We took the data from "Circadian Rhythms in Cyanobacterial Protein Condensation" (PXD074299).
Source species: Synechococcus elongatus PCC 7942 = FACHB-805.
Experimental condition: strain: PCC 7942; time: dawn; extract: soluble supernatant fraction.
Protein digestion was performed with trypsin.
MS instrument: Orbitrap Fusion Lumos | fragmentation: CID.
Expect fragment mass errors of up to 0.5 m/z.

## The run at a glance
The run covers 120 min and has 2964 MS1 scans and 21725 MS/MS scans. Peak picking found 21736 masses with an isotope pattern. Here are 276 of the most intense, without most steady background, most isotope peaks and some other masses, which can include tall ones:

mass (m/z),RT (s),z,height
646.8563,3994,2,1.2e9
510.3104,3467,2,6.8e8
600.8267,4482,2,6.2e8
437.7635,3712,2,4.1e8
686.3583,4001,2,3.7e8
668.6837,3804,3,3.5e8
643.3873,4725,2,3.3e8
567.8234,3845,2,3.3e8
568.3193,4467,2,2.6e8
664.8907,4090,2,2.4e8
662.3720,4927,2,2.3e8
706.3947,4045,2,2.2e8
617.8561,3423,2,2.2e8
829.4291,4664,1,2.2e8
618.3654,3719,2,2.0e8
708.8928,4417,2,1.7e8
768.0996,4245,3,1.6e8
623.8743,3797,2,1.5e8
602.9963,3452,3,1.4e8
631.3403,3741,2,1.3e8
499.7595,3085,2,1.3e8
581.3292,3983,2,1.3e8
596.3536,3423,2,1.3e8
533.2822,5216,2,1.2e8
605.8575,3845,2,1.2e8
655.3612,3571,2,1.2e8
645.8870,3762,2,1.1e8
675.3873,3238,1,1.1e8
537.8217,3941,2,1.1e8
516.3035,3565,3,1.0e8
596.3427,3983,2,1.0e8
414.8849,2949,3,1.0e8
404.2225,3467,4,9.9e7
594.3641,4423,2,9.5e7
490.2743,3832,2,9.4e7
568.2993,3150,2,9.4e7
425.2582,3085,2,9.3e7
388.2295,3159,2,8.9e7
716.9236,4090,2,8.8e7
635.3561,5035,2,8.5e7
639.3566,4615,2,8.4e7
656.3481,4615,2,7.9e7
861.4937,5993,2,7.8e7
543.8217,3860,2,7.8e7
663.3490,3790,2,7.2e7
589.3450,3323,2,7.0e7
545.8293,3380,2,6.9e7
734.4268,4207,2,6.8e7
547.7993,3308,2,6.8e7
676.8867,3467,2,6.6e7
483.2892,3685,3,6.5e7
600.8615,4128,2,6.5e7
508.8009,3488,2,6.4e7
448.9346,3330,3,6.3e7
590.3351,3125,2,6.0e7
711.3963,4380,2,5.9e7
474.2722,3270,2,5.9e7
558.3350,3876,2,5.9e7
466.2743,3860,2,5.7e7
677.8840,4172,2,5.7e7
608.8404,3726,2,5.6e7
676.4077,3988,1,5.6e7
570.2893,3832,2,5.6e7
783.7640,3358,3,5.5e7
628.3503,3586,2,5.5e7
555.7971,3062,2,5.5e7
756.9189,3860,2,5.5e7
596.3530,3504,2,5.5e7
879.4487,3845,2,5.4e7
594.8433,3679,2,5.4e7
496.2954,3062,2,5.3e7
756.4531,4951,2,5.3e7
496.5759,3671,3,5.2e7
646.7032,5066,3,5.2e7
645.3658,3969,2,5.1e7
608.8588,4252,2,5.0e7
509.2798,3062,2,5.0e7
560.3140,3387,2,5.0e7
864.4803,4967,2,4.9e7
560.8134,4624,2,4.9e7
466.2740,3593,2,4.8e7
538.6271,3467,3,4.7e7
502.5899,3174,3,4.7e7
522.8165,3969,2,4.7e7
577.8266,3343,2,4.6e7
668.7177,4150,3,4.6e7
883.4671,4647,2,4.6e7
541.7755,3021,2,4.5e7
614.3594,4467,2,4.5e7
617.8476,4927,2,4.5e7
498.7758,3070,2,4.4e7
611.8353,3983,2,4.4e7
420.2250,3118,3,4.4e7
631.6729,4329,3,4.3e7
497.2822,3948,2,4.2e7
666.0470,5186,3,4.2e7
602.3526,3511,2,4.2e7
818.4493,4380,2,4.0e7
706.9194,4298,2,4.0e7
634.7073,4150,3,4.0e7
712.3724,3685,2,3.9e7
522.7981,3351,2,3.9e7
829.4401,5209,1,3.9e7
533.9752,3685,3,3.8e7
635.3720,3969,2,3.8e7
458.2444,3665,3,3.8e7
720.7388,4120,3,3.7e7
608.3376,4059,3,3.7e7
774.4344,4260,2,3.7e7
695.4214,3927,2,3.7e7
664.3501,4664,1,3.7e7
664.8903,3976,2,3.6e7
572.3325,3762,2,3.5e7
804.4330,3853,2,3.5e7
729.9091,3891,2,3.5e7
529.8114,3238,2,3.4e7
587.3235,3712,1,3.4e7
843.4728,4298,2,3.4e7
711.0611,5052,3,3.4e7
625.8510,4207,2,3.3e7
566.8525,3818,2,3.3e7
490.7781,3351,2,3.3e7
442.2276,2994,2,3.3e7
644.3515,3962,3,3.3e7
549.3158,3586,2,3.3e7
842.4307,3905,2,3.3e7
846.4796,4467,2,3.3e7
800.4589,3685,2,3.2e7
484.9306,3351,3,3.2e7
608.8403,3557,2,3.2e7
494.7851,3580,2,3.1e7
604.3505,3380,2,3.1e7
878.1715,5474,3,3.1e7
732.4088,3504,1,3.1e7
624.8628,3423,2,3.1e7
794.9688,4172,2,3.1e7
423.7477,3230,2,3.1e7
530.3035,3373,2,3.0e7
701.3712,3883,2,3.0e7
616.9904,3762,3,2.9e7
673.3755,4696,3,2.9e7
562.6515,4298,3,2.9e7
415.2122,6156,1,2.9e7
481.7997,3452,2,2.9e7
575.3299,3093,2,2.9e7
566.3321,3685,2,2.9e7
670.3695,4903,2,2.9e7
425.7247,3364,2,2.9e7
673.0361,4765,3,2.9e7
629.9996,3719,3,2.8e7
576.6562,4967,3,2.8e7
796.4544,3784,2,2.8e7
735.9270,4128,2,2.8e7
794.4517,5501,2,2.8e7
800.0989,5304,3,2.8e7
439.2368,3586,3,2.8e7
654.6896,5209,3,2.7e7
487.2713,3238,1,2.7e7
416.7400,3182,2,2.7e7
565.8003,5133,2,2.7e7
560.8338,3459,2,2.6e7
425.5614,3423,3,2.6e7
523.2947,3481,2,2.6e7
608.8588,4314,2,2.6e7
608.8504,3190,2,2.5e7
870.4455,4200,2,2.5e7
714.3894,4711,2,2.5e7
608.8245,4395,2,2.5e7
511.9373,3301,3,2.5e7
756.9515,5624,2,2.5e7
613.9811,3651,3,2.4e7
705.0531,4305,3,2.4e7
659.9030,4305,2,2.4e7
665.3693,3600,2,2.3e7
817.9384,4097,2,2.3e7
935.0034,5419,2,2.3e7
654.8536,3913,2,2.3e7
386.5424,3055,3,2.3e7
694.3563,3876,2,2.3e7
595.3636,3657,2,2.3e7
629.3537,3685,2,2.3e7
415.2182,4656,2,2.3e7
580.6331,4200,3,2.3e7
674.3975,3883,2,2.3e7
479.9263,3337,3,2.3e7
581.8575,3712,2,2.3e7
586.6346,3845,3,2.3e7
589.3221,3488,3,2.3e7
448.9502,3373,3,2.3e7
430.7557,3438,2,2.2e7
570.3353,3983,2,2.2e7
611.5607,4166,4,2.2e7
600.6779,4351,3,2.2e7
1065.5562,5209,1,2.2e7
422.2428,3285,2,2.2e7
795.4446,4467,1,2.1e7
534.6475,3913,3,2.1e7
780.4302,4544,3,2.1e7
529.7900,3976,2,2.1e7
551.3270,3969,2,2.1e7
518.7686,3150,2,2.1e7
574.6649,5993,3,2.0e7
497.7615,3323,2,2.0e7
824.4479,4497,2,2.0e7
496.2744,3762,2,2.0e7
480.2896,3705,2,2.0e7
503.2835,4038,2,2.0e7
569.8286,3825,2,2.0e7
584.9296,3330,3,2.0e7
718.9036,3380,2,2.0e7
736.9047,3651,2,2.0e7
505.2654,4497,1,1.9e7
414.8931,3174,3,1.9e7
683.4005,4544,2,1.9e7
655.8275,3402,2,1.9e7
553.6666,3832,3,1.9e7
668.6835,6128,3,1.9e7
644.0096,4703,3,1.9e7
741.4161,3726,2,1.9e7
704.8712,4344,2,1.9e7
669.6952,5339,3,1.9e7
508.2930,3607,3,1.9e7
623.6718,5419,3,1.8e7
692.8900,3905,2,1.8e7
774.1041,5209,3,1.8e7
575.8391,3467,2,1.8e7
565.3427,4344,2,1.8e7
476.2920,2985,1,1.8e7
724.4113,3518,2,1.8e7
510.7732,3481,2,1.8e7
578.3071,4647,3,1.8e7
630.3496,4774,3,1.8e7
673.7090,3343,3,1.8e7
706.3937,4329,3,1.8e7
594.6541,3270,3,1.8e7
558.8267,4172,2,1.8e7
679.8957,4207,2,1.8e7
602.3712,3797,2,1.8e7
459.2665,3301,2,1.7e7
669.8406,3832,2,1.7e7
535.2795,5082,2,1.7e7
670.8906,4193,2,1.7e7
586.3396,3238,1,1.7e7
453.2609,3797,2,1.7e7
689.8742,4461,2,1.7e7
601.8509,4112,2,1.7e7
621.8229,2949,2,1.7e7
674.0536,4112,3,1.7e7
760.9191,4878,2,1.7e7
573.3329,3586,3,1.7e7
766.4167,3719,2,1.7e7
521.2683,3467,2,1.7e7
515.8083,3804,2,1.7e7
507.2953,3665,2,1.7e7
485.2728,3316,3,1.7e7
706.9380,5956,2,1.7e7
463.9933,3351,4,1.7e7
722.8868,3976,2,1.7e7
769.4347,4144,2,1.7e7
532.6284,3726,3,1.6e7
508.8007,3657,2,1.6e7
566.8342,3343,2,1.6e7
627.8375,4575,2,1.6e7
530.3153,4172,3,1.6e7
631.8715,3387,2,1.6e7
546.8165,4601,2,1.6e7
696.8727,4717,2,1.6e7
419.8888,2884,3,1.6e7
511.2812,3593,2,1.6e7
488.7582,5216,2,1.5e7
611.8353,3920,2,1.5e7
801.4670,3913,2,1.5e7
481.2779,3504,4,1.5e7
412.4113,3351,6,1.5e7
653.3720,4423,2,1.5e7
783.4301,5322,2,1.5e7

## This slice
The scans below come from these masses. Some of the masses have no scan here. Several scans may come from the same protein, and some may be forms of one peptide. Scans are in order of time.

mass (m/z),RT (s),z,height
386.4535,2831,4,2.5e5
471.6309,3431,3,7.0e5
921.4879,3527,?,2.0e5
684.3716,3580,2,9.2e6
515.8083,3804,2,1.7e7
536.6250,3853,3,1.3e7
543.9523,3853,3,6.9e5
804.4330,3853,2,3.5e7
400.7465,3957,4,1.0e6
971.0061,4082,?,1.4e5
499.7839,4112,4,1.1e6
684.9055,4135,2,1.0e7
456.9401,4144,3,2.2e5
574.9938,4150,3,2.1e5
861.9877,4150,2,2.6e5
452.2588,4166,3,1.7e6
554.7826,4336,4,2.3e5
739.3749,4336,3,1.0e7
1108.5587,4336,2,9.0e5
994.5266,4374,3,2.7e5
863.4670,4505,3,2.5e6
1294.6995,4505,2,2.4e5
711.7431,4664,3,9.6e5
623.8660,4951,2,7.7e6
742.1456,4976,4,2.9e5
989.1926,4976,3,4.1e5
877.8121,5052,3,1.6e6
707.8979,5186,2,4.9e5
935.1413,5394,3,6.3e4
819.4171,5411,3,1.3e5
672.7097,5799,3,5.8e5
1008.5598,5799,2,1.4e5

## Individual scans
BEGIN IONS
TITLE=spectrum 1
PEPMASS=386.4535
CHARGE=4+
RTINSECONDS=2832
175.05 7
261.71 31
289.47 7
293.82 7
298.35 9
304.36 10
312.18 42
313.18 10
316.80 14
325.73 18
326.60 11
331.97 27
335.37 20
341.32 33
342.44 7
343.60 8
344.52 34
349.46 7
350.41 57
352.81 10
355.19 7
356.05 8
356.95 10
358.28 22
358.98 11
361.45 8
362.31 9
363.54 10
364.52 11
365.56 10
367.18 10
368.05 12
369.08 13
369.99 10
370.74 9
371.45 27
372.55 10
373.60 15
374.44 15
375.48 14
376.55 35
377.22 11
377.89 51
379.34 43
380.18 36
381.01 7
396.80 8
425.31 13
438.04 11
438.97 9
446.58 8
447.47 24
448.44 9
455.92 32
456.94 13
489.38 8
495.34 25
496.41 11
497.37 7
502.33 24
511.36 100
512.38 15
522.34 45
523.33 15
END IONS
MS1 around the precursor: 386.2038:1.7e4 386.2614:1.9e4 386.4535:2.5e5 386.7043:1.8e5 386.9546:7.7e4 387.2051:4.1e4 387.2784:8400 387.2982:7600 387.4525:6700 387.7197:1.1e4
Fragment ions: y1+ 175.05; y2+ 312.18; y5++ 325.73; b7+++ 341.32; y8+++ 350.41; b2+ 358.28; y6++ 376.55; b5++ 396.80; y3+ 425.31; b6++ or y7-H2O++ 447.47; b3+ 495.34; b3+ isotope 496.41; b7++ 511.36; y4+ 522.34; y4+ isotope 523.33
Matches:
1. [+229.1629]-AGHHC[+57.0215]TQPLHR: very high, 99%
Protein: cysteine desulfurase (Synpcc7942_1738, Q31MF1)

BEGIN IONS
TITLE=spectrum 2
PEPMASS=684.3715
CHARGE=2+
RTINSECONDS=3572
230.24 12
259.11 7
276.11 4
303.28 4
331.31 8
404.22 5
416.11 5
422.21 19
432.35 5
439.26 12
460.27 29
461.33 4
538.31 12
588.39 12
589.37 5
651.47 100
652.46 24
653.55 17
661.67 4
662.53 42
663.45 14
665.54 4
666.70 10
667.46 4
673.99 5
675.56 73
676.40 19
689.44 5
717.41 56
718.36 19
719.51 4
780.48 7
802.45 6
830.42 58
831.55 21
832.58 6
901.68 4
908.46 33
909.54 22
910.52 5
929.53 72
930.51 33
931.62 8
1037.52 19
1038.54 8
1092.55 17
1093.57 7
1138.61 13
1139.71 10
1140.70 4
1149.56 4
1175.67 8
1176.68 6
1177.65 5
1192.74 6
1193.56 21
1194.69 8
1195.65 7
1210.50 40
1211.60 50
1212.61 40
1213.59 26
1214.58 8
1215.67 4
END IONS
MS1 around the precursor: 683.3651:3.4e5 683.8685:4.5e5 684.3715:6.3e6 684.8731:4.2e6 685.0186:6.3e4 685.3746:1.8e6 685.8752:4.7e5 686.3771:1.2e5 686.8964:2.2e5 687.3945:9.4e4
Fragment ions: y2-NH3+ 259.11; y2+ 276.11; a1+ 303.28; b1+ 331.31; y3-NH3+ 422.21; a2+ 432.35; y3+ 439.26; b2+ 460.27; b2+ isotope 461.33; y4+ 538.31; b3+ 588.39; b3+ isotope 589.37; y5+ 651.47; y5+ isotope 652.46; p-H2O++ 675.56; a4+ 689.44; b4+ 717.41; b4+ isotope 718.36; y6+ 780.48; a5+ 802.45; b5+ 830.42; b5+ isotope 831.55; y7+ 908.46; y7+ isotope 909.54; b6+ 929.53; b6+ isotope 930.51; y8+ 1037.52; y8+ isotope 1038.54; b7+ 1092.55; b7+ isotope 1093.57; b8-H2O+ 1175.67; b8+ 1193.56; b8+ isotope 1194.69
Matches:
1. [+229.1629]-TEQEIVYTR: very high, 99%
Protein: cysteine desulfurase (Synpcc7942_1738, Q31MF1)

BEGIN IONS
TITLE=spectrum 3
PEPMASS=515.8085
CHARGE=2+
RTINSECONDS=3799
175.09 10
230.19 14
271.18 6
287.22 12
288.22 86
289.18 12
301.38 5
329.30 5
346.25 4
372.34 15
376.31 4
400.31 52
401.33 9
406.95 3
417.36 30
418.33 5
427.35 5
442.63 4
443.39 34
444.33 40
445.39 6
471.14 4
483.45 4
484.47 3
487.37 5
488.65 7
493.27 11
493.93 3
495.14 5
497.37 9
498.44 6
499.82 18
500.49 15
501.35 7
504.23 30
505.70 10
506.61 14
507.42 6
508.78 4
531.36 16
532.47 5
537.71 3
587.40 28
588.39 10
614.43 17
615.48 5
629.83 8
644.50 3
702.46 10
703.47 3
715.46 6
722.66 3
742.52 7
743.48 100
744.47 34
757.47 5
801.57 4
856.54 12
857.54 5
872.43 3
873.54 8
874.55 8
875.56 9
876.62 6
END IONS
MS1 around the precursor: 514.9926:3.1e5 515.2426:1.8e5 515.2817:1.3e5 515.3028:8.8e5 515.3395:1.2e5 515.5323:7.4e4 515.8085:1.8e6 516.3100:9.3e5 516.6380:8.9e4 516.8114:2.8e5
Fragment ions: y1+ 175.09; y2-NH3+ 271.18; y2+ 288.22; a1+ 301.38; b1+ 329.30; y3-NH3+ 400.31; y3-NH3+ isotope 401.33; y3+ 417.36; y3+ isotope 418.33; b2+ 444.33; b2+ isotope 445.39; a3+ 487.37; b3-H2O+ 497.37; y5+ 587.40; y5+ isotope 588.39; b4+ 614.43; b4+ isotope 615.48; y6+ 702.46; y6+ isotope 703.47; a5+ 715.46; b5+ 743.48; b5+ isotope 744.47; b6+ 856.54; b6+ isotope 857.54
Matches:
1. [+229.1629]-VDAVELR: high, 95%
Protein: Phosphate import ATP-binding protein PstB (pstB, Q31KE8)

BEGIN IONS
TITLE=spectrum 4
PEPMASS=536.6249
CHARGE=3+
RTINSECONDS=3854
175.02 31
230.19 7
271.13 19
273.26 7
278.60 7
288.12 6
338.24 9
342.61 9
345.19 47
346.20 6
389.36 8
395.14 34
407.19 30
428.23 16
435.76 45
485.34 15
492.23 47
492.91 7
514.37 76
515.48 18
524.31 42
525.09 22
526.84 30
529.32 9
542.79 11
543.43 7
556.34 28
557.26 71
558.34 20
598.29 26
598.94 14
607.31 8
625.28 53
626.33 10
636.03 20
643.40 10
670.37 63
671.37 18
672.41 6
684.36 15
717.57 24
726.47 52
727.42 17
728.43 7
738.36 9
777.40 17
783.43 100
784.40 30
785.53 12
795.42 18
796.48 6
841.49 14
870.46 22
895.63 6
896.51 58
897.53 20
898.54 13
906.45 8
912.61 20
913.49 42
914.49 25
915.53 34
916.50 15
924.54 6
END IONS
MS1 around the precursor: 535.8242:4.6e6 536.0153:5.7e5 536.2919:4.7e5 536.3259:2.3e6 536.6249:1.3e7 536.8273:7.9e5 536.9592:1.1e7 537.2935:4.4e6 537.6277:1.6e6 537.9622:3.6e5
Fragment ions: y1+ 175.02; a1+ 273.26; y2+ 338.24; y7-H2O++ 389.36; y3+ 395.14; b6++ 407.19; b7++ 435.76; b3+ 485.34; b8++ 492.23; y4+ 524.31; y9++ 526.84; b9++ 542.79; b4+ 556.34; y11++ or b10-H2O++ 598.29; b10++ or y5-H2O+ 607.31; y5+ 625.28; y5+ isotope 626.33; b11++ 636.03; b5+ 684.36; b12++ 717.57; y6+ 738.36; y7-H2O+ 777.40; y7+ 795.42; y7+ isotope 796.48; b7+ 870.46; y8-H2O+ 906.45; y8+ 924.54
Matches:
1. [+229.1629]-AIAAQEGLTEGYR: very high, 99%
Protein: Uncharacterized HIT-like protein Synpcc7942_1390 (Synpcc7942_1390, P32084)

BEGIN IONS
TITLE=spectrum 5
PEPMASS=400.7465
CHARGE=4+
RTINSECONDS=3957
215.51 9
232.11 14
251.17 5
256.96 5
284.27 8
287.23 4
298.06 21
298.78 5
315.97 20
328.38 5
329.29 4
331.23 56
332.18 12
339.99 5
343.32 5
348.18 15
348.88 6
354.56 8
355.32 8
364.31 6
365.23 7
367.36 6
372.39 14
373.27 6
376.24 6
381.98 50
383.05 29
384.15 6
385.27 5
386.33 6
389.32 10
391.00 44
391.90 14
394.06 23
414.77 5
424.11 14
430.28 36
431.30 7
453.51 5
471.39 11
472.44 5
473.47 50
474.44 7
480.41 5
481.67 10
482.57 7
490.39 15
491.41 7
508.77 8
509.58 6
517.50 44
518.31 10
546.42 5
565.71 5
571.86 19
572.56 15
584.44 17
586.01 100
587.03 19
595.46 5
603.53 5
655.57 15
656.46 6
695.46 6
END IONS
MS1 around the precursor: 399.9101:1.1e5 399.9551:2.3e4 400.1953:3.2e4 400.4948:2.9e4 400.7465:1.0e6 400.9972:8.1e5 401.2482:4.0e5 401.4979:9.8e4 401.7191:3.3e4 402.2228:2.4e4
Fragment ions: y2+ 232.11; y3+ 331.23; b1+ 343.32; y7++ 348.18; b9+++ 391.00; y4+ 430.28; y4+ isotope 431.30; b2+ 471.39; y9++ 473.47; b8++ 517.50; b3+ 584.44; b9++ 586.01; b4+ 655.57; b4+ isotope 656.46; y7+ 695.46
Matches:
1. [+229.1629]-LQLAHLGAHVVGR: very high, 99%
Protein: NADPH-dependent FMN reductase-like domain-containing protein (Synpcc7942_1375, Q31NG4)

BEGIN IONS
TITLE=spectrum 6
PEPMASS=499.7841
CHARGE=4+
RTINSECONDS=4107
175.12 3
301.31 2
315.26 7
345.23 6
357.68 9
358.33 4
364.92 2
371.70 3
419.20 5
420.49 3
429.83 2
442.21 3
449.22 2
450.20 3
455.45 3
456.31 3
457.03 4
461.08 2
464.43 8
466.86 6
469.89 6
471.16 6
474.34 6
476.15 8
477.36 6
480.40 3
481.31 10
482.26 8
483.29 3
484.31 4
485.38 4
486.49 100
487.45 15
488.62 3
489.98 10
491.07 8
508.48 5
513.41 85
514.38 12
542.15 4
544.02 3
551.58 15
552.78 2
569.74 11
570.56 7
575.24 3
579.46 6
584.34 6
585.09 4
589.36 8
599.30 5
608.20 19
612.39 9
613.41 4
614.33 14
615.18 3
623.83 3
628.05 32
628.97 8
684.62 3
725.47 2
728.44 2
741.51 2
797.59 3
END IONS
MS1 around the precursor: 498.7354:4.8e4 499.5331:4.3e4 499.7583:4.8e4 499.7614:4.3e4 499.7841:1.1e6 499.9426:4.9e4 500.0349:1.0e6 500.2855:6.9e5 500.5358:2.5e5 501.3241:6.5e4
Fragment ions: y1+ 175.12; y3+ 345.23; y4+ 474.34; y8++ 486.49; b7++ 513.41; b12+++ 551.58; b8++ 569.74; y5+ 589.36; b14+++ 608.20; b3-NH3+ 612.39; b3-NH3+ isotope 613.41; y11++ 628.05
Matches:
1. [+229.1629]-RENLPADLIRDEVAR: very high, 99%
Protein: Phosphomethylpyrimidine synthase (thiC, Q31P93)

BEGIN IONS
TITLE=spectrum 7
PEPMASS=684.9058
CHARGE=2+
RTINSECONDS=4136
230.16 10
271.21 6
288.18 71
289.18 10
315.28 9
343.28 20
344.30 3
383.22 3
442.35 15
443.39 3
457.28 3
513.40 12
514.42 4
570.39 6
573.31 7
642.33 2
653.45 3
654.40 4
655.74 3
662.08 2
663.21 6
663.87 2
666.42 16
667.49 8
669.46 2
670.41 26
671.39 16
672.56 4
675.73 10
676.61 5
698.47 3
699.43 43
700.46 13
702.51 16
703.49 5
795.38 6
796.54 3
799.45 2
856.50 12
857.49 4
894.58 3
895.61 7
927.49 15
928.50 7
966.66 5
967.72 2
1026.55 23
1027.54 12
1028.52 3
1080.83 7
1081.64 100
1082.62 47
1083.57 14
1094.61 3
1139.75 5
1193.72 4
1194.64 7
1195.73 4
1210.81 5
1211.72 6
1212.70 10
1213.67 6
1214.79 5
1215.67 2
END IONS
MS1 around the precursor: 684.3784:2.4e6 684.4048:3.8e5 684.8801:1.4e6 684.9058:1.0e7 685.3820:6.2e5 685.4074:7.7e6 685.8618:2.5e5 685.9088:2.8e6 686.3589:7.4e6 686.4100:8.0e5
Fragment ions: y2-NH3+ 271.21; y2+ 288.18; a1+ 315.28; b1+ 343.28; b2+ 442.35; b2+ isotope 443.39; y4-NH3+ 457.28; b3+ 513.40; b3+ isotope 514.42; b4+ 570.39; y5+ 573.31; y6-NH3+ 653.45; y6+ 670.41; p-H2O++ 675.73; b5+ 699.43; b5+ isotope 700.46; b6+ 796.54; y7+ 799.45; y8+ 856.50; y8+ isotope 857.49; b7+ 895.61; y9+ 927.49; y9+ isotope 928.50; b8+ 966.66; b8+ isotope 967.72; y10+ 1026.55; y10+ isotope 1027.54; b9+ 1081.64; b9+ isotope 1082.62; b10+ 1194.64; b10+ isotope 1195.73
Matches:
1. [+229.1629]-IVAGEPVADLR: very high, 99%
Protein: 3-phosphoshikimate 1-carboxyvinyltransferase (aroA, Q31RQ5)

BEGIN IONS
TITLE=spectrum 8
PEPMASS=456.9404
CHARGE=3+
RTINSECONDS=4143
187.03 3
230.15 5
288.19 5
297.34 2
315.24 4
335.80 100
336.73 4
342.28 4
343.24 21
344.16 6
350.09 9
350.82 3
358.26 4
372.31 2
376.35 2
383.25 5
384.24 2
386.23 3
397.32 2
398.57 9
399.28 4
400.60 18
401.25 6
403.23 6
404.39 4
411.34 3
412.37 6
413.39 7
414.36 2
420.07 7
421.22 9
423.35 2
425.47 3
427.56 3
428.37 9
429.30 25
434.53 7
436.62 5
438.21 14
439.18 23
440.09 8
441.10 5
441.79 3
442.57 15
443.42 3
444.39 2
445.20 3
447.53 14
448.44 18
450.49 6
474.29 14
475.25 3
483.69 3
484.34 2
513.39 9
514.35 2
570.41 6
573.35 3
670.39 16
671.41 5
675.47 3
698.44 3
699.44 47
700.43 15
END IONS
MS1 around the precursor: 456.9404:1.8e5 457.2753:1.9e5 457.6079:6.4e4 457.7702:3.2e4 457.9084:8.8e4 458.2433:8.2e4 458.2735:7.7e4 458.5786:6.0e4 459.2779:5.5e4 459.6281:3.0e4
The same neutral mass as scan 7, in a different charge state and at about the same time. Shared peaks include scan 7's b1+, b3+, b4+, b5+, y2+, y5+ and y6+.
Fragment ions: y2+ 288.19; a1+ 315.24; y6++ 335.80; b1+ 343.24; b5++ 350.09; y7++ 400.60; y3+ 403.23; b7++ 448.44; y4+ 474.29; y4+ isotope 475.25; b3+ 513.39; b3+ isotope 514.35; b4+ 570.41; y5+ 573.35; y6+ 670.39; y6+ isotope 671.41; b5+ 699.44; b5+ isotope 700.43
Matches:
1. [+229.1629]-IVAGEPVADLR: very high, 99%
Protein: 3-phosphoshikimate 1-carboxyvinyltransferase (aroA, Q31RQ5)

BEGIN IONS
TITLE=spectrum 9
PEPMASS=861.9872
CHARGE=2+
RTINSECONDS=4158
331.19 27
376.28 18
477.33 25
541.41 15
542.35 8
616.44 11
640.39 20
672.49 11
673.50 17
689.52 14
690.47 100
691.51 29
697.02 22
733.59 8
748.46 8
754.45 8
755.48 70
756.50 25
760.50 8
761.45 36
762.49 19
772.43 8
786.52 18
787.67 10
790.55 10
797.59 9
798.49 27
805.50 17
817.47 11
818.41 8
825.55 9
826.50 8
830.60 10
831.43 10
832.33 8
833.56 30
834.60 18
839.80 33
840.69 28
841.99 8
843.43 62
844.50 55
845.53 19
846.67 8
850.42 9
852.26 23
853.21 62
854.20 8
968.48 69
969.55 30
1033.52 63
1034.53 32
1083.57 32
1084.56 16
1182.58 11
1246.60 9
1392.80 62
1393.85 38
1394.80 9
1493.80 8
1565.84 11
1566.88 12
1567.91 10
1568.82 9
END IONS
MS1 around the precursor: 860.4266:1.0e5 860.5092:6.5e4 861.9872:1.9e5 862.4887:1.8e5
Fragment ions: b1+ 331.19; y1+ 376.28; y2+ 477.33; b3+ 541.41; y4-NH3+ 616.44; b4+ 640.39; y5-H2O+ 672.49; y5-NH3+ 673.50; y5+ 690.47; y5+ isotope 691.51; y11++ 697.02; b5+ 755.48; b5+ isotope 756.50; y6+ 805.50; p-H2O++ 853.21; y7+ 968.48; y7+ isotope 969.55; b7+ 1033.52; b7+ isotope 1034.53; y8+ 1083.57; y8+ isotope 1084.56; y9+ 1182.58; b10+ 1246.60; y11+ 1392.80; y11+ isotope 1393.85
Matches:
1. [+229.1629]-TPLVDYDGGVTK[+229.1629]: very high, 99%
Protein: Oxalate decarboxylase (Synpcc7942_2388, Q31KK1)

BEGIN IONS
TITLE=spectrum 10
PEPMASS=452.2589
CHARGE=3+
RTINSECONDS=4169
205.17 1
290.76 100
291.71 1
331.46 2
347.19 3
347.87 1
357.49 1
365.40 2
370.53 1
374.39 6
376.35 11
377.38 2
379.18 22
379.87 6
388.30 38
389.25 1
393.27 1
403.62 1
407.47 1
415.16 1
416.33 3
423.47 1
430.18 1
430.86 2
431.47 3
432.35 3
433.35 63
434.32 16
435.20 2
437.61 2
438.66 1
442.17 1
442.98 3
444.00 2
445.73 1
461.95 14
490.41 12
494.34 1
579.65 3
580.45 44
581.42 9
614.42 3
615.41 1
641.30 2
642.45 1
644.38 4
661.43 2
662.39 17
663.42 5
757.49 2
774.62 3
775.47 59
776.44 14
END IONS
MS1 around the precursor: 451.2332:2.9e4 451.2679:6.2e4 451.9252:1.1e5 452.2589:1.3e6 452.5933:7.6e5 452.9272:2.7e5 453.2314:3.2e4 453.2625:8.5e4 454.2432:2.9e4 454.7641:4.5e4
Fragment ions: y3++ 290.76; y4++ 347.19; y1+ 376.35; y1+ isotope 377.38; b5-H2O++ 379.18; b5++ 388.30; y2-NH3+ 416.33; y2+ 433.35; y2+ isotope 434.32; b6++ 461.95; b7++ 490.41; y3+ 580.45; y3+ isotope 581.42; b4-H2O+ 644.38; b4+ 662.39; b4+ isotope 663.42; b5-H2O+ 757.49; b5+ 775.47; b5+ isotope 776.44
Matches:
1. [+229.1629]-SEDTIFGK[+229.1629]: very high, 99%
Protein: Uncharacterized HIT-like protein Synpcc7942_1390 (Synpcc7942_1390, P32084)

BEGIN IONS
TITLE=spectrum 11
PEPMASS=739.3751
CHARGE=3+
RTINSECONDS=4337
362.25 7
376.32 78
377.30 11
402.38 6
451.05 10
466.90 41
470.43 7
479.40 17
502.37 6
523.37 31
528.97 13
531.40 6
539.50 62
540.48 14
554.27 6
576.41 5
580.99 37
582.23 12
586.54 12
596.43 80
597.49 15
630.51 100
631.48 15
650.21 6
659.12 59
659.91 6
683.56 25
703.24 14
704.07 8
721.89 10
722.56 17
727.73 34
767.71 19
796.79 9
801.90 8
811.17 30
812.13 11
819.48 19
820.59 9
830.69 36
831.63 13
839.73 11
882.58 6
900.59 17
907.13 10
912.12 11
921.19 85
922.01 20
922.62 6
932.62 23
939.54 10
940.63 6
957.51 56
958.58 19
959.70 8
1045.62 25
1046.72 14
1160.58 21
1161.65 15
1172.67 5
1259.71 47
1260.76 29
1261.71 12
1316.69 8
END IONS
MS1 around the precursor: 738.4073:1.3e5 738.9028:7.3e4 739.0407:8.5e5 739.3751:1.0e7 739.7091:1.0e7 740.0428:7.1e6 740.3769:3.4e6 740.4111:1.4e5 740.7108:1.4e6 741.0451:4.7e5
Fragment ions: y1+ 376.32; y1+ isotope 377.30; b2+ 402.38; y6++ 451.05; b7++ 466.90; y7++ 479.40; b8++ 523.37; y8++ 528.97; b3+ 531.40; y2+ 539.50; y2+ isotope 540.48; b9++ 580.99; y9++ 586.54; y3+ 596.43; y3+ isotope 597.49; b10++ 630.51; b11++ 659.12; y4+ 683.56; y5-H2O+ 722.56; b13++ 767.71; b14-H2O++ 801.90; b14++ 811.17; b6+ 819.48; b6+ isotope 820.59; b15-H2O++ 830.69; b15++ 839.73; y6-H2O+ 882.58; y6+ 900.59; b16-H2O++ 912.12; b16++ 921.19; b7+ 932.62; y7-H2O+ 939.54; y7-H2O+ isotope 940.63; y7+ 957.51; b8+ 1045.62; b8+ isotope 1046.72; b9+ 1160.58; b9+ isotope 1161.65; b10+ 1259.71; b10+ isotope 1260.76; b11+ 1316.69
Matches:
1. [+229.1629]-ATEGAC[+57.0215]ILDVGC[+57.0215]GSGYK[+229.1629]: very high, 99%
Protein: Methylase involved in ubiquinone/menaquinone biosynthesis-like (Synpcc7942_0046, Q31S91)

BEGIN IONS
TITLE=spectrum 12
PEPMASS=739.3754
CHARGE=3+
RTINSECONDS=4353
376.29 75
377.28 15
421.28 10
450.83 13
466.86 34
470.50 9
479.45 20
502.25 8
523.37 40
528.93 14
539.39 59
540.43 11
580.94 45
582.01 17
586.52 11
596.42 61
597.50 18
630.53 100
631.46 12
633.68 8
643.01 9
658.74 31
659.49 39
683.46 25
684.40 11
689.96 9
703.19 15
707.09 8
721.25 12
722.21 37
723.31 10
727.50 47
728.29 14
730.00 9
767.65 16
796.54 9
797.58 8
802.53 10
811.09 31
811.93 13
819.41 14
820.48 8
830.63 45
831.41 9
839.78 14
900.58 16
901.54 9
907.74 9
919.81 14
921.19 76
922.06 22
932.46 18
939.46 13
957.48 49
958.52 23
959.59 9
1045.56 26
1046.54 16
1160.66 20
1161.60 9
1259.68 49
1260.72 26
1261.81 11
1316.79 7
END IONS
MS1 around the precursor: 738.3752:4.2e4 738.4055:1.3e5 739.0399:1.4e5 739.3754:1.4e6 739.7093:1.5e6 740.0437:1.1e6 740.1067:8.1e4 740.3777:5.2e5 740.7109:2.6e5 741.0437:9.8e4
The same precursor as scan 11 and at about the same time. Recurring here: scan 11's y3+, y4+, y6+, y6++, y7+, y7++, y8++ and y9++.
Fragment ions: y1+ 376.29; y1+ isotope 377.28; y6++ 450.83; y7++ 479.45; b8++ 523.37; y8++ 528.93; y2+ 539.39; y2+ isotope 540.43; b9++ 580.94; y9++ 586.52; y3+ 596.42; y3+ isotope 597.50; b10++ 630.53; y10-H2O++ 633.68; y10++ 643.01; b11++ 658.74; y4+ 683.46; y4+ isotope 684.40; b12-H2O++ 730.00; b13++ 767.65; b14++ 811.09; b6+ 819.41; b6+ isotope 820.48; b15-H2O++ 830.63; b15++ 839.78; y6+ 900.58; y6+ isotope 901.54; b16++ 921.19; b7+ 932.46; y7-H2O+ 939.46; y7+ 957.48; b8+ 1045.56; b8+ isotope 1046.54; b9+ 1160.66; b9+ isotope 1161.60; b10+ 1259.68; b10+ isotope 1260.72; b11+ 1316.79
Matches:
1. [+229.1629]-ATEGAC[+57.0215]ILDVGC[+57.0215]GSGYK[+229.1629]: very high, 99%
Protein: Methylase involved in ubiquinone/menaquinone biosynthesis-like (Synpcc7942_0046, Q31S91)

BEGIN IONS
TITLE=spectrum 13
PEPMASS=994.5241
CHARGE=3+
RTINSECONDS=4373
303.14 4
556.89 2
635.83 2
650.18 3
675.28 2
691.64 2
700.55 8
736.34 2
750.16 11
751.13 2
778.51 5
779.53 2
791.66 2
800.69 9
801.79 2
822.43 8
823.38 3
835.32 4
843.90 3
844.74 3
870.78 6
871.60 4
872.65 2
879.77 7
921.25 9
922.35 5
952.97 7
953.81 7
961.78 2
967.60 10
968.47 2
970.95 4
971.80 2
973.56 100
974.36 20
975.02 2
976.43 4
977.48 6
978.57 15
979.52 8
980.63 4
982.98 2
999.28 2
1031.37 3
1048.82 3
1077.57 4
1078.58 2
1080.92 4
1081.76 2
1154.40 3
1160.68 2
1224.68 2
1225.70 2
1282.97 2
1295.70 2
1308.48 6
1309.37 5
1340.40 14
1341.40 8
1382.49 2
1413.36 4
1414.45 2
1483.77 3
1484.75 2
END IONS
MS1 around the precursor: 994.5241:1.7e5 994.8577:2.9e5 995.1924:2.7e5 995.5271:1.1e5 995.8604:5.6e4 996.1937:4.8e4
Fragment ions: y2+ 303.14; b7++ 556.89; y5+ 675.28; b9++ 700.55; b10++ 750.16; b11++ 800.69; y6+ 822.43; y6+ isotope 823.38; b13++ 879.77; y7+ 921.25; y7+ isotope 922.35; b14++ 952.97; y8+ 978.57; y8+ isotope 979.52; b16++ 1031.37; y9+ 1077.57; y9+ isotope 1078.58; b17++ 1080.92; b18++ 1154.40; y10+ 1224.68; y10+ isotope 1225.70; b20++ 1282.97; y11+ 1295.70; b21++ 1340.40; y13+ 1483.77; y13+ isotope 1484.75
Matches:
1. [+229.1629]-GVQK[+229.1629]PGSWTVTSAM[+15.9949]VGVFQEDQR: very high, 99%
Protein: GTP cyclohydrolase 1 (folE, Q54769)

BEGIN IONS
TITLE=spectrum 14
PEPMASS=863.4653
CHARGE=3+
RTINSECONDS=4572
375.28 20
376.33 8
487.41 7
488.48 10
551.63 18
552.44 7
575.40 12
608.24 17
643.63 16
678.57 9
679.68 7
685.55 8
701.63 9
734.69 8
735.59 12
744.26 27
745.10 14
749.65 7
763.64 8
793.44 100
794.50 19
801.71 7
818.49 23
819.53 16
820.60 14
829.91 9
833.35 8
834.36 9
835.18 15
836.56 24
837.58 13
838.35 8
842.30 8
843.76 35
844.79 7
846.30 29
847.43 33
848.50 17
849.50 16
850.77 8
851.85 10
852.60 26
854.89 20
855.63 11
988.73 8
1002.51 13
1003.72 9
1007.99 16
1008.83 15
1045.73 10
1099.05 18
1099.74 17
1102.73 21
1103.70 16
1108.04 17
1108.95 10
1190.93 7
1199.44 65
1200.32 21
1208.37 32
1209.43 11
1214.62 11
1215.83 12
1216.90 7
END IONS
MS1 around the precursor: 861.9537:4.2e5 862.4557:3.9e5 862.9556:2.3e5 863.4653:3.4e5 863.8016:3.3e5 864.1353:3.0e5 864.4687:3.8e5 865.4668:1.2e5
Fragment ions: y3+ 375.28; y4+ 488.48; y5+ 575.40; b12++ or y15++ 744.26; b13-H2O++ 763.64; y16++ 793.44; y7+ 818.49; y7+ isotope 819.53; y17++ 843.76; b5+ 846.30; y9+ 988.73; b7+ 1002.51; y10+ 1045.73; y11+ 1102.73; y11+ isotope 1103.70; b9+ 1214.62
Matches:
1. [+229.1629]-VQPYEGVVIANSGGGINESITVR: very high, 99%
Protein: Large ribosomal subunit protein bL19 (rplS, Q31K48)

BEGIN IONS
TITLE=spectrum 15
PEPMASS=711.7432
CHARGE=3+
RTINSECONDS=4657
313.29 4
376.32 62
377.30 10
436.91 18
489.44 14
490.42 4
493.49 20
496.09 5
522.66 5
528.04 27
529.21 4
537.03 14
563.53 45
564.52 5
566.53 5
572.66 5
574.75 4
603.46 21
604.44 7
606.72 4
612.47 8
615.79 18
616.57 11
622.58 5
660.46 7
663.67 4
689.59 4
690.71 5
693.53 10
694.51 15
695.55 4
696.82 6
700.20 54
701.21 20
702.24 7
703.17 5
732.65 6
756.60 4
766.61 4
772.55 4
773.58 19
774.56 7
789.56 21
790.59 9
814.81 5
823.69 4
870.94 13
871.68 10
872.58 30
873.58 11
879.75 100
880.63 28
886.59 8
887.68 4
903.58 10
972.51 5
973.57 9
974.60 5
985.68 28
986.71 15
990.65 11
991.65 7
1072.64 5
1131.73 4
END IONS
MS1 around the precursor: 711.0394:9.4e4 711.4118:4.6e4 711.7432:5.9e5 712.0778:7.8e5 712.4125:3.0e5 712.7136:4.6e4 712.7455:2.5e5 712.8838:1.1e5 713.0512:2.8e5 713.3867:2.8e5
Fragment ions: y1+ 376.32; y1+ isotope 377.30; b6++ 436.91; y2+ 489.44; y2+ isotope 490.42; b7++ 493.49; b8-H2O++ 528.04; b8++ 537.03; b9-H2O++ 563.53; y3+ 603.46; y3+ isotope 604.44; b10++ 615.79; b4+ 660.46; y4+ 732.65; y5-NH3+ 772.55; b5+ 773.58; b5+ isotope 774.56; y5+ 789.56; y5+ isotope 790.59; b6+ 872.58; b6+ isotope 873.58; b15++ 879.75; y6-NH3+ 886.59; y6-NH3+ isotope 887.68; y6+ 903.58; y7-H2O+ 972.51; y7-NH3+ 973.57; y7-NH3+ isotope 974.60; b7+ 985.68; b7+ isotope 986.71; y7+ 990.65; y7+ isotope 991.65; b8+ 1072.64
Matches:
1. [+229.1629]-TTDLLVISASNGENLK[+229.1629]: very high, 99%
Protein: NADPH-dependent FMN reductase-like domain-containing protein (Synpcc7942_1375, Q31NG4)

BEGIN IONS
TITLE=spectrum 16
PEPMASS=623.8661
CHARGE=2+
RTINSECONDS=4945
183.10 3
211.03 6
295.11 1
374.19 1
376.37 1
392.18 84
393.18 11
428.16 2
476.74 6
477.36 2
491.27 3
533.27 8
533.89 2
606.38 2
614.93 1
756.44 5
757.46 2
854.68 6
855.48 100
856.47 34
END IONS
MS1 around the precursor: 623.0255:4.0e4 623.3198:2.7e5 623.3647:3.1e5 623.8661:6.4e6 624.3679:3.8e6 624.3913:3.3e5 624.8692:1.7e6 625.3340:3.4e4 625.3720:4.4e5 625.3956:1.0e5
Fragment ions: y2+ 295.11; y3-H2O+ 374.19; y3+ 392.18; y3+ isotope 393.18; y4+ 491.27; b5+ 756.44; b5+ isotope 757.46; b6+ 855.48; b6+ isotope 856.47
Matches:
1. [+229.1629]-LVDAQVPLY: high, 90%
Protein: Rhodanese-like (Synpcc7942_0615, Q31QM2)

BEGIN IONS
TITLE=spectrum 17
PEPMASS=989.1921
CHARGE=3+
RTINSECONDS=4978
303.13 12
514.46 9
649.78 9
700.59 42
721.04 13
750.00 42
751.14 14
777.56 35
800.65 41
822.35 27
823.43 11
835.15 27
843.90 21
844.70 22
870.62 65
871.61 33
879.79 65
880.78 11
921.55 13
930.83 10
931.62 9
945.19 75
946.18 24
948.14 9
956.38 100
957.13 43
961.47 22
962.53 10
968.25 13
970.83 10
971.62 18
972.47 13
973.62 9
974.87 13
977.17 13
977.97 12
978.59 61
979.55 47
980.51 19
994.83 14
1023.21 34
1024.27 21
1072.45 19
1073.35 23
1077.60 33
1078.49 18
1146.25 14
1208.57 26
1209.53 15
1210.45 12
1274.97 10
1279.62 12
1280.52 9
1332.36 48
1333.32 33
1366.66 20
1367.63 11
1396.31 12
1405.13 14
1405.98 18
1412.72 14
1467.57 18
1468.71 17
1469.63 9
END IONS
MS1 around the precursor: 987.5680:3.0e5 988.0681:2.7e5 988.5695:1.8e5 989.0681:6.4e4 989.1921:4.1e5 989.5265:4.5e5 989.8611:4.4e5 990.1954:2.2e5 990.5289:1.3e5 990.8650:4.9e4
Relative to scan 13, this peptide measures about 16.00 Da lighter. Shared peaks include scan 13's b10++, b11++, b13++, y2+, y6+, y7+, y8+ and y9+. Moved by the same mass, divided by the ion's charge: that scan's b14++ to 945.19, b16++ to 1023.21, b18++ to 1146.25, b20++ to 1274.97, b21++ to 1332.36.
Fragment ions: y2+ 303.13; b3+ 514.46; b9++ 700.59; b10++ 750.00; b11++ 800.65; y6+ 822.35; y6+ isotope 823.43; b12++ 843.90; b13-H2O++ 870.62; b13++ 879.79; y7+ 921.55; b14++ 945.19; y8-NH3+ 961.47; y8-NH3+ isotope 962.53; y8+ 978.59; y8+ isotope 979.55; b15++ 994.83; b16++ 1023.21; y9+ 1077.60; y9+ isotope 1078.49; b18++ 1146.25; y10+ 1208.57; y10+ isotope 1209.53; b20++ 1274.97; y11+ 1279.62; y11+ isotope 1280.52; b21++ 1332.36; y12+ 1366.66; y12+ isotope 1367.63; b22++ 1396.31
Matches:
1. [+229.1629]-GVQK[+229.1629]PGSWTVTSAMVGVFQEDQR: very high, 99%
Protein: GTP cyclohydrolase 1 (folE, Q54769)

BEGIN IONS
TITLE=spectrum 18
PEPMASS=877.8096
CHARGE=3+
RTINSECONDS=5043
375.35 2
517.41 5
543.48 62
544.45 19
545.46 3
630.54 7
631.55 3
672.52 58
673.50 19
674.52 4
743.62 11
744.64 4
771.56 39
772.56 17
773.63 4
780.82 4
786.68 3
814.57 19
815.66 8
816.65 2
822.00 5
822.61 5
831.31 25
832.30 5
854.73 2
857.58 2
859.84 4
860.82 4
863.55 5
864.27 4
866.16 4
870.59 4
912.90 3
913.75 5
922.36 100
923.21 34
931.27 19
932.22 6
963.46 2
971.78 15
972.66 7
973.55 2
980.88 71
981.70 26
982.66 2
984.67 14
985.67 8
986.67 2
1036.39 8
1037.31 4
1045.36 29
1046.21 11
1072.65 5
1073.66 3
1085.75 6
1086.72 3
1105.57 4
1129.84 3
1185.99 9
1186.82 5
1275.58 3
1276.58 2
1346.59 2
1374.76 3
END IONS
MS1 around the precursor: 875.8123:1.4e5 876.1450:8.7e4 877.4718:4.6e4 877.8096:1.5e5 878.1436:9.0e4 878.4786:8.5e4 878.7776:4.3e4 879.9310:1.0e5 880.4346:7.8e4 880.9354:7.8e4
Fragment ions: y3+ 375.35; b3+ 517.41; y5+ 543.48; y5+ isotope 544.45; b4+ 630.54; b4+ isotope 631.55; y6+ 672.52; y6+ isotope 673.50; b5+ 743.62; b5+ isotope 744.64; y7+ 771.56; y7+ isotope 772.56; a6+ 786.68; b6+ 814.57; b6+ isotope 815.66; b14++ 831.31; y8+ 870.59; b16-H2O++ 922.36; b16++ 931.27; y9+ or b17-H2O++ 971.78; b17++ 980.88; b8+ 984.67; b8+ isotope 985.67; b18-H2O++ 1036.39; b18++ 1045.36; y10+ 1072.65; y10+ isotope 1073.66; b9+ 1085.75; b9+ isotope 1086.72; b21++ 1185.99; b11+ 1374.76
Matches:
1. [+229.1629]-SSILLAGLTC[+57.0215]EGQTTVVEPALSR: very high, 99%
Protein: 3-phosphoshikimate 1-carboxyvinyltransferase (aroA, Q31RQ5)

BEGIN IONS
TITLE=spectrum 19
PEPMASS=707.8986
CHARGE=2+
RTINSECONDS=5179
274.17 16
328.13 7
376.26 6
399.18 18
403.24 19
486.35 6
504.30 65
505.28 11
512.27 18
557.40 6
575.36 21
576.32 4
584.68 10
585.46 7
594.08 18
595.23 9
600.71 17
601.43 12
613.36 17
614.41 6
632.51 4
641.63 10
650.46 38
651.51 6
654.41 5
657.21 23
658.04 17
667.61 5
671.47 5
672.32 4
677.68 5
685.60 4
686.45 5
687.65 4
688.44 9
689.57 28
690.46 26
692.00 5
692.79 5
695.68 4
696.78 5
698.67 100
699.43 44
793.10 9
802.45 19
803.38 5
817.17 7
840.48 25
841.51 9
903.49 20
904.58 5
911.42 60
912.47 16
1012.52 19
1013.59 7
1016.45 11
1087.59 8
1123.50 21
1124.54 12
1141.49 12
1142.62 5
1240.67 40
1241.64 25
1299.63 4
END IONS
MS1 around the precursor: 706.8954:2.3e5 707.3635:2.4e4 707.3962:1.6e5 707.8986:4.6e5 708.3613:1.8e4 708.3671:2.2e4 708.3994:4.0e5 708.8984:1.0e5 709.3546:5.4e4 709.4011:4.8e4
Fragment ions: y2+ 274.17; b3+ 328.13; b4+ 399.18; y3+ 403.24; y4-H2O+ 486.35; y4+ 504.30; y4+ isotope 505.28; b5+ 512.27; y5-H2O+ 557.40; y5+ 575.36; y5+ isotope 576.32; b6+ 613.36; b6+ isotope 614.41; y6-NH3+ 671.47; y6+ 688.44; p-H2O++ 698.67; y7+ 802.45; y7+ isotope 803.38; b8+ 840.48; b8+ isotope 841.51; y8+ 903.49; y8+ isotope 904.58; b9+ 911.42; b9+ isotope 912.47; b10+ 1012.52; b10+ isotope 1013.59; y9+ 1016.45; y10+ 1087.59; b11+ 1141.49; b11+ isotope 1142.62; b12+ 1240.67; b12+ isotope 1241.64
Matches:
1. [+42.0106]-TAIALTNLATEVR: very high, 99%
Protein: cysteine desulfurase (Synpcc7942_1738, Q31MF1)

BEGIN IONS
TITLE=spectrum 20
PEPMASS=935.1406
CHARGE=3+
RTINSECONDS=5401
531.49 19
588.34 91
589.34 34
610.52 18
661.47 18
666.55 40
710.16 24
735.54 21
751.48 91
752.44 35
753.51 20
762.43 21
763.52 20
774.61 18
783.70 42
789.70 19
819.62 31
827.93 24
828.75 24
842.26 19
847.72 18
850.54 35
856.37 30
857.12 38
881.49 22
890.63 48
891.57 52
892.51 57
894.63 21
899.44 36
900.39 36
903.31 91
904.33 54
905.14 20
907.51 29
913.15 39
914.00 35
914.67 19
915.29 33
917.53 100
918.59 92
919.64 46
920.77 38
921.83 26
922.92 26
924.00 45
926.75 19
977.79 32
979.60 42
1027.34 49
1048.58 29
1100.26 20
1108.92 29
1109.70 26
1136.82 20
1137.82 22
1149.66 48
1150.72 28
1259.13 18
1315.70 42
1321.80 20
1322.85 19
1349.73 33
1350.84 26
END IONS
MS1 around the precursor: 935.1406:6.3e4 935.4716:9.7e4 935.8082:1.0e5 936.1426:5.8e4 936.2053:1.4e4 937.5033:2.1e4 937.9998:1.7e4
Fragment ions: y4+ 531.49; y5+ 588.34; y5+ isotope 589.34; b12-H2O++ 710.16; y6+ 751.48; y6+ isotope 752.44; b5+ 762.43; b14++ 827.93; b15-H2O++ 847.72; y7+ 850.54; b15++ 856.37; b6+ 890.63; b16++ 913.15; b17++ 977.79; y8+ 979.60; b18++ 1027.34; b8+ 1048.58; b19++ 1108.92; y10+ 1149.66; y10+ isotope 1150.72; a11+ 1321.80; b11+ 1349.73; b11+ isotope 1350.84
Matches:
1. [+229.1629]-SSWTAQSASTLSFAGLEVYGNELR: very high, 99%
Protein: acid phosphatase (Synpcc7942_0787, Q31Q50)

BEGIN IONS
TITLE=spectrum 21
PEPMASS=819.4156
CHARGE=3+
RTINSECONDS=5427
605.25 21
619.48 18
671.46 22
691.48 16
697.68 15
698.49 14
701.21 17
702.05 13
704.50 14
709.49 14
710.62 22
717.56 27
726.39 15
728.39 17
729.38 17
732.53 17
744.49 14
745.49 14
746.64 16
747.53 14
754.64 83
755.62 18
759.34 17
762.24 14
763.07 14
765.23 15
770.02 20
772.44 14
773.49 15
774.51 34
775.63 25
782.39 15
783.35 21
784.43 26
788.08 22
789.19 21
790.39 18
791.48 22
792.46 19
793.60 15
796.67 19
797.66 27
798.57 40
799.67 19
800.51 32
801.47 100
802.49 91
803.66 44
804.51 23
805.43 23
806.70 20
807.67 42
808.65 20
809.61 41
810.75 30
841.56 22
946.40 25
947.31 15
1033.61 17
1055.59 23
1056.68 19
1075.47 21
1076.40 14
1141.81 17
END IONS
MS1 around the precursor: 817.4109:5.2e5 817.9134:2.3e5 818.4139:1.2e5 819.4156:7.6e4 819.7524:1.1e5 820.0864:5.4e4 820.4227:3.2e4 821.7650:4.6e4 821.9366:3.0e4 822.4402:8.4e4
Fragment ions: b10++ 691.48; y11++ 701.21; y6+ 726.39; b5+ 728.39; b12++ 784.43; b6+ 841.56; y8+ 946.40; y8+ isotope 947.31; b8+ 1055.59; b8+ isotope 1056.68; y9+ 1075.47; y9+ isotope 1076.40; b18++ 1141.81
Matches:
1. [+229.1629]-AVIQSLVDYYEGYNSNVHR: high, 90%
Protein: cysteine desulfurase (Synpcc7942_1738, Q31MF1)

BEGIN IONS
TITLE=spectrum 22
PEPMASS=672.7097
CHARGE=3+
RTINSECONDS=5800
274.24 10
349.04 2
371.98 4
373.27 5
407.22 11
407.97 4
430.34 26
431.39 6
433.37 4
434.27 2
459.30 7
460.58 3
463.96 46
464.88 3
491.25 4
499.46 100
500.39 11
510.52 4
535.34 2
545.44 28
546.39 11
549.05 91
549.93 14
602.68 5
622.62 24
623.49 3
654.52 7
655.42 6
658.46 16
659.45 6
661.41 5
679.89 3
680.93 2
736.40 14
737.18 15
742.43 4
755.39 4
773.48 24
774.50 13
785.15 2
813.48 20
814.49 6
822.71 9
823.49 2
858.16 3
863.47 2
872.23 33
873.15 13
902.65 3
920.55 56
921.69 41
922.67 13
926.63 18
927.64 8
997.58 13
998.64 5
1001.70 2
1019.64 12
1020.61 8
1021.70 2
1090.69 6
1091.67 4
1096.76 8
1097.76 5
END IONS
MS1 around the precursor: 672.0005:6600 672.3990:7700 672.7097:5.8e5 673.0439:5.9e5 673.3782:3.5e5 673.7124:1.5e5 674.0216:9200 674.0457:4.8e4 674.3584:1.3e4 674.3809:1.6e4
Fragment ions: y2+ 274.24; y3+ 373.27; y4+ 430.34; b2+ 459.30; b6++ 463.96; b7++ 499.46; y9++ 510.52; y5+ 545.44; y5+ isotope 546.39; b8++ 549.05; b9++ 622.62; y6+ 658.46; y6+ isotope 659.45; b10++ 679.89; b11++ 736.40; b4+ 742.43; y7-H2O+ 755.39; y7+ 773.48; y7+ isotope 774.50; b5+ 813.48; b5+ isotope 814.49; b13++ 822.71; b14++ 872.23; y8+ 920.55; b6+ 926.63; b6+ isotope 927.64; b7+ 997.58; b7+ isotope 998.64; y9+ 1019.64; y9+ isotope 1020.61; y10+ 1090.69; y10+ isotope 1091.67; b8+ 1096.76; b8+ isotope 1097.76
Matches:
1. [+229.1629]-TQPWAIAVFDIDGVVR: very high, 99%
Protein: HAD-superfamily subfamily IA (Synpcc7942_2346, Q31KP3)

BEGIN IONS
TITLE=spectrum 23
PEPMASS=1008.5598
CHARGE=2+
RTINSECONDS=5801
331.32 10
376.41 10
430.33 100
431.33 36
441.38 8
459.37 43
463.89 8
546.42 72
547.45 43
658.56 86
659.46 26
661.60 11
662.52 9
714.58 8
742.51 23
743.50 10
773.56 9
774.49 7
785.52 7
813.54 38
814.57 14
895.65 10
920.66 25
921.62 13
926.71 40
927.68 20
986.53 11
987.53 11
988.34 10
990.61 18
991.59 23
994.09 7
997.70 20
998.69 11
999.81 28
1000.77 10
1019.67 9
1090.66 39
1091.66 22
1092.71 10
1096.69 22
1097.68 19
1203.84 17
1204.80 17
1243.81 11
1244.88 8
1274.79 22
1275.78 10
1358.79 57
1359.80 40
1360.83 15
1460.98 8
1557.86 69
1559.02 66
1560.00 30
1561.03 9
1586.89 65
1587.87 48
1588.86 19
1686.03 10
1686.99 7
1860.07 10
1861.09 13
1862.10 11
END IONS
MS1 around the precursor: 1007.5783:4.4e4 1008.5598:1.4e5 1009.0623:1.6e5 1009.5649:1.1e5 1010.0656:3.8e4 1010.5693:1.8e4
Same neutral mass as scan 22, in a different charge state and at about the same time. Recurring here: that scan's b7+, b8+, y4+, y6+, y7+, y8+, y9+ and y10+.
Fragment ions: b1+ 331.32; y4+ 430.33; b2-H2O+ 441.38; b2+ 459.37; y6+ 658.56; y6+ isotope 659.46; a4+ 714.58; b4+ 742.51; b4+ isotope 743.50; y7+ 773.56; a5+ 785.52; b5+ 813.54; b5+ isotope 814.57; y8+ 920.66; y8+ isotope 921.62; b6+ 926.71; b6+ isotope 927.68; b7+ 997.70; b7+ isotope 998.69; p-H2O++ 999.81; y9+ 1019.67; y10+ 1090.66; y10+ isotope 1091.66; b8+ 1096.69; b8+ isotope 1097.68; y11+ 1203.84; b9+ 1243.81; b9+ isotope 1244.88; y12+ 1274.79; y12+ isotope 1275.78; b10+ 1358.79; b10+ isotope 1359.80; y13+ 1460.98; y14+ 1557.86; y14+ isotope 1559.02; b12+ 1586.89; b12+ isotope 1587.87; y15+ 1686.03; y15+ isotope 1686.99
Matches:
1. [+229.1629]-TQPWAIAVFDIDGVVR: very high, 99%
Protein: HAD-superfamily subfamily IA (Synpcc7942_2346, Q31KP3)

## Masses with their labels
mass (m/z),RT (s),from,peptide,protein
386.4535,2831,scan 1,[+229.1629]-AGHHC[+57.0215]TQPLHR,cysteine desulfurase (Q31MF1)
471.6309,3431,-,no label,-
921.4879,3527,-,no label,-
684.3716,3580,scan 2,[+229.1629]-TEQEIVYTR,cysteine desulfurase (Q31MF1)
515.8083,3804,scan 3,[+229.1629]-VDAVELR,pstB
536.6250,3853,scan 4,[+229.1629]-AIAAQEGLTEGYR,Synpcc7942_1390
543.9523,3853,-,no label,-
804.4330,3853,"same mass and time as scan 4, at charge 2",[+229.1629]-AIAAQEGLTEGYR,Synpcc7942_1390
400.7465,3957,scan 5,[+229.1629]-LQLAHLGAHVVGR,NADPH-dependent FMN reductase-like domain-containing protein (Q31NG4)
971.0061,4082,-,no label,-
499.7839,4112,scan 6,[+229.1629]-RENLPADLIRDEVAR,thiC
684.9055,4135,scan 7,[+229.1629]-IVAGEPVADLR,aroA
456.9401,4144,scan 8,[+229.1629]-IVAGEPVADLR,aroA
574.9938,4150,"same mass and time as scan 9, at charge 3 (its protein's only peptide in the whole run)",[+229.1629]-TPLVDYDGGVTK[+229.1629],Oxalate decarboxylase (Q31KK1) (rests on one peptide)
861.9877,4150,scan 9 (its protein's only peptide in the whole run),[+229.1629]-TPLVDYDGGVTK[+229.1629],Oxalate decarboxylase (Q31KK1) (rests on one peptide)
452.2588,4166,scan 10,[+229.1629]-SEDTIFGK[+229.1629],Synpcc7942_1390
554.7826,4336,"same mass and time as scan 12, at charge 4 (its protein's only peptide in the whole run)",[+229.1629]-ATEGAC[+57.0215]ILDVGC[+57.0215]GSGYK[+229.1629],Methylase involved in ubiquinone/menaquinone biosynthesis-like (Q31S91) (rests on one peptide)
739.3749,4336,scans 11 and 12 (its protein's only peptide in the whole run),[+229.1629]-ATEGAC[+57.0215]ILDVGC[+57.0215]GSGYK[+229.1629],Methylase involved in ubiquinone/menaquinone biosynthesis-like (Q31S91) (rests on one peptide)
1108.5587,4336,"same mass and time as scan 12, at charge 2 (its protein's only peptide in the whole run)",[+229.1629]-ATEGAC[+57.0215]ILDVGC[+57.0215]GSGYK[+229.1629],Methylase involved in ubiquinone/menaquinone biosynthesis-like (Q31S91) (rests on one peptide)
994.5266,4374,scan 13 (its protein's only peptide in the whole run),[+229.1629]-GVQK[+229.1629]PGSWTVTSAM[+15.9949]VGVFQEDQR,folE (rests on one peptide)
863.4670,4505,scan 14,[+229.1629]-VQPYEGVVIANSGGGINESITVR,rplS
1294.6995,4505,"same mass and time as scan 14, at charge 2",[+229.1629]-VQPYEGVVIANSGGGINESITVR,rplS
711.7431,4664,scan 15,[+229.1629]-TTDLLVISASNGENLK[+229.1629],NADPH-dependent FMN reductase-like domain-containing protein (Q31NG4)
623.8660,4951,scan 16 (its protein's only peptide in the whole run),[+229.1629]-LVDAQVPLY,Rhodanese-like (Q31QM2) (rests on one peptide)
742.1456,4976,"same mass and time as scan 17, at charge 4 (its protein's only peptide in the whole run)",[+229.1629]-GVQK[+229.1629]PGSWTVTSAMVGVFQEDQR,folE (rests on one peptide)
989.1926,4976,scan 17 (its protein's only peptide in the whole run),[+229.1629]-GVQK[+229.1629]PGSWTVTSAMVGVFQEDQR,folE (rests on one peptide)
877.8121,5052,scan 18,[+229.1629]-SSILLAGLTC[+57.0215]EGQTTVVEPALSR,aroA
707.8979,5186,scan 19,[+42.0106]-TAIALTNLATEVR,cysteine desulfurase (Q31MF1)
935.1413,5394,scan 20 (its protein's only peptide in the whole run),[+229.1629]-SSWTAQSASTLSFAGLEVYGNELR,acid phosphatase (Q31Q50) (rests on one peptide)
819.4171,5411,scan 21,[+229.1629]-AVIQSLVDYYEGYNSNVHR,cysteine desulfurase (Q31MF1)
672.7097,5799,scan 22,[+229.1629]-TQPWAIAVFDIDGVVR,HAD-superfamily subfamily IA (Q31KP3)
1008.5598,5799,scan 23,[+229.1629]-TQPWAIAVFDIDGVVR,HAD-superfamily subfamily IA (Q31KP3)

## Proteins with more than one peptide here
- Scans 1, 2, 19 and 21: 4 peptides of cysteine desulfurase (Synpcc7942_1738, Q31MF1). These scans cover residues 2-14, 43-61, 89-97 and 369-379 of its 419 residues.
- Scans 4 and 10: 2 peptides of Uncharacterized HIT-like protein Synpcc7942_1390 (Synpcc7942_1390, P32084). These scans cover residues 2-9 and 71-83 of its 114 residues.
- Scans 5 and 15: 2 peptides of NADPH-dependent FMN reductase-like domain-containing protein (Synpcc7942_1375, Q31NG4). These scans cover residues 2-17 and 130-142 of its 173 residues.
- Scans 7, 8 and 18: 2 peptides of 3-phosphoshikimate 1-carboxyvinyltransferase (aroA, Q31RQ5). These scans cover residues 190-212 and 304-314 of its 448 residues.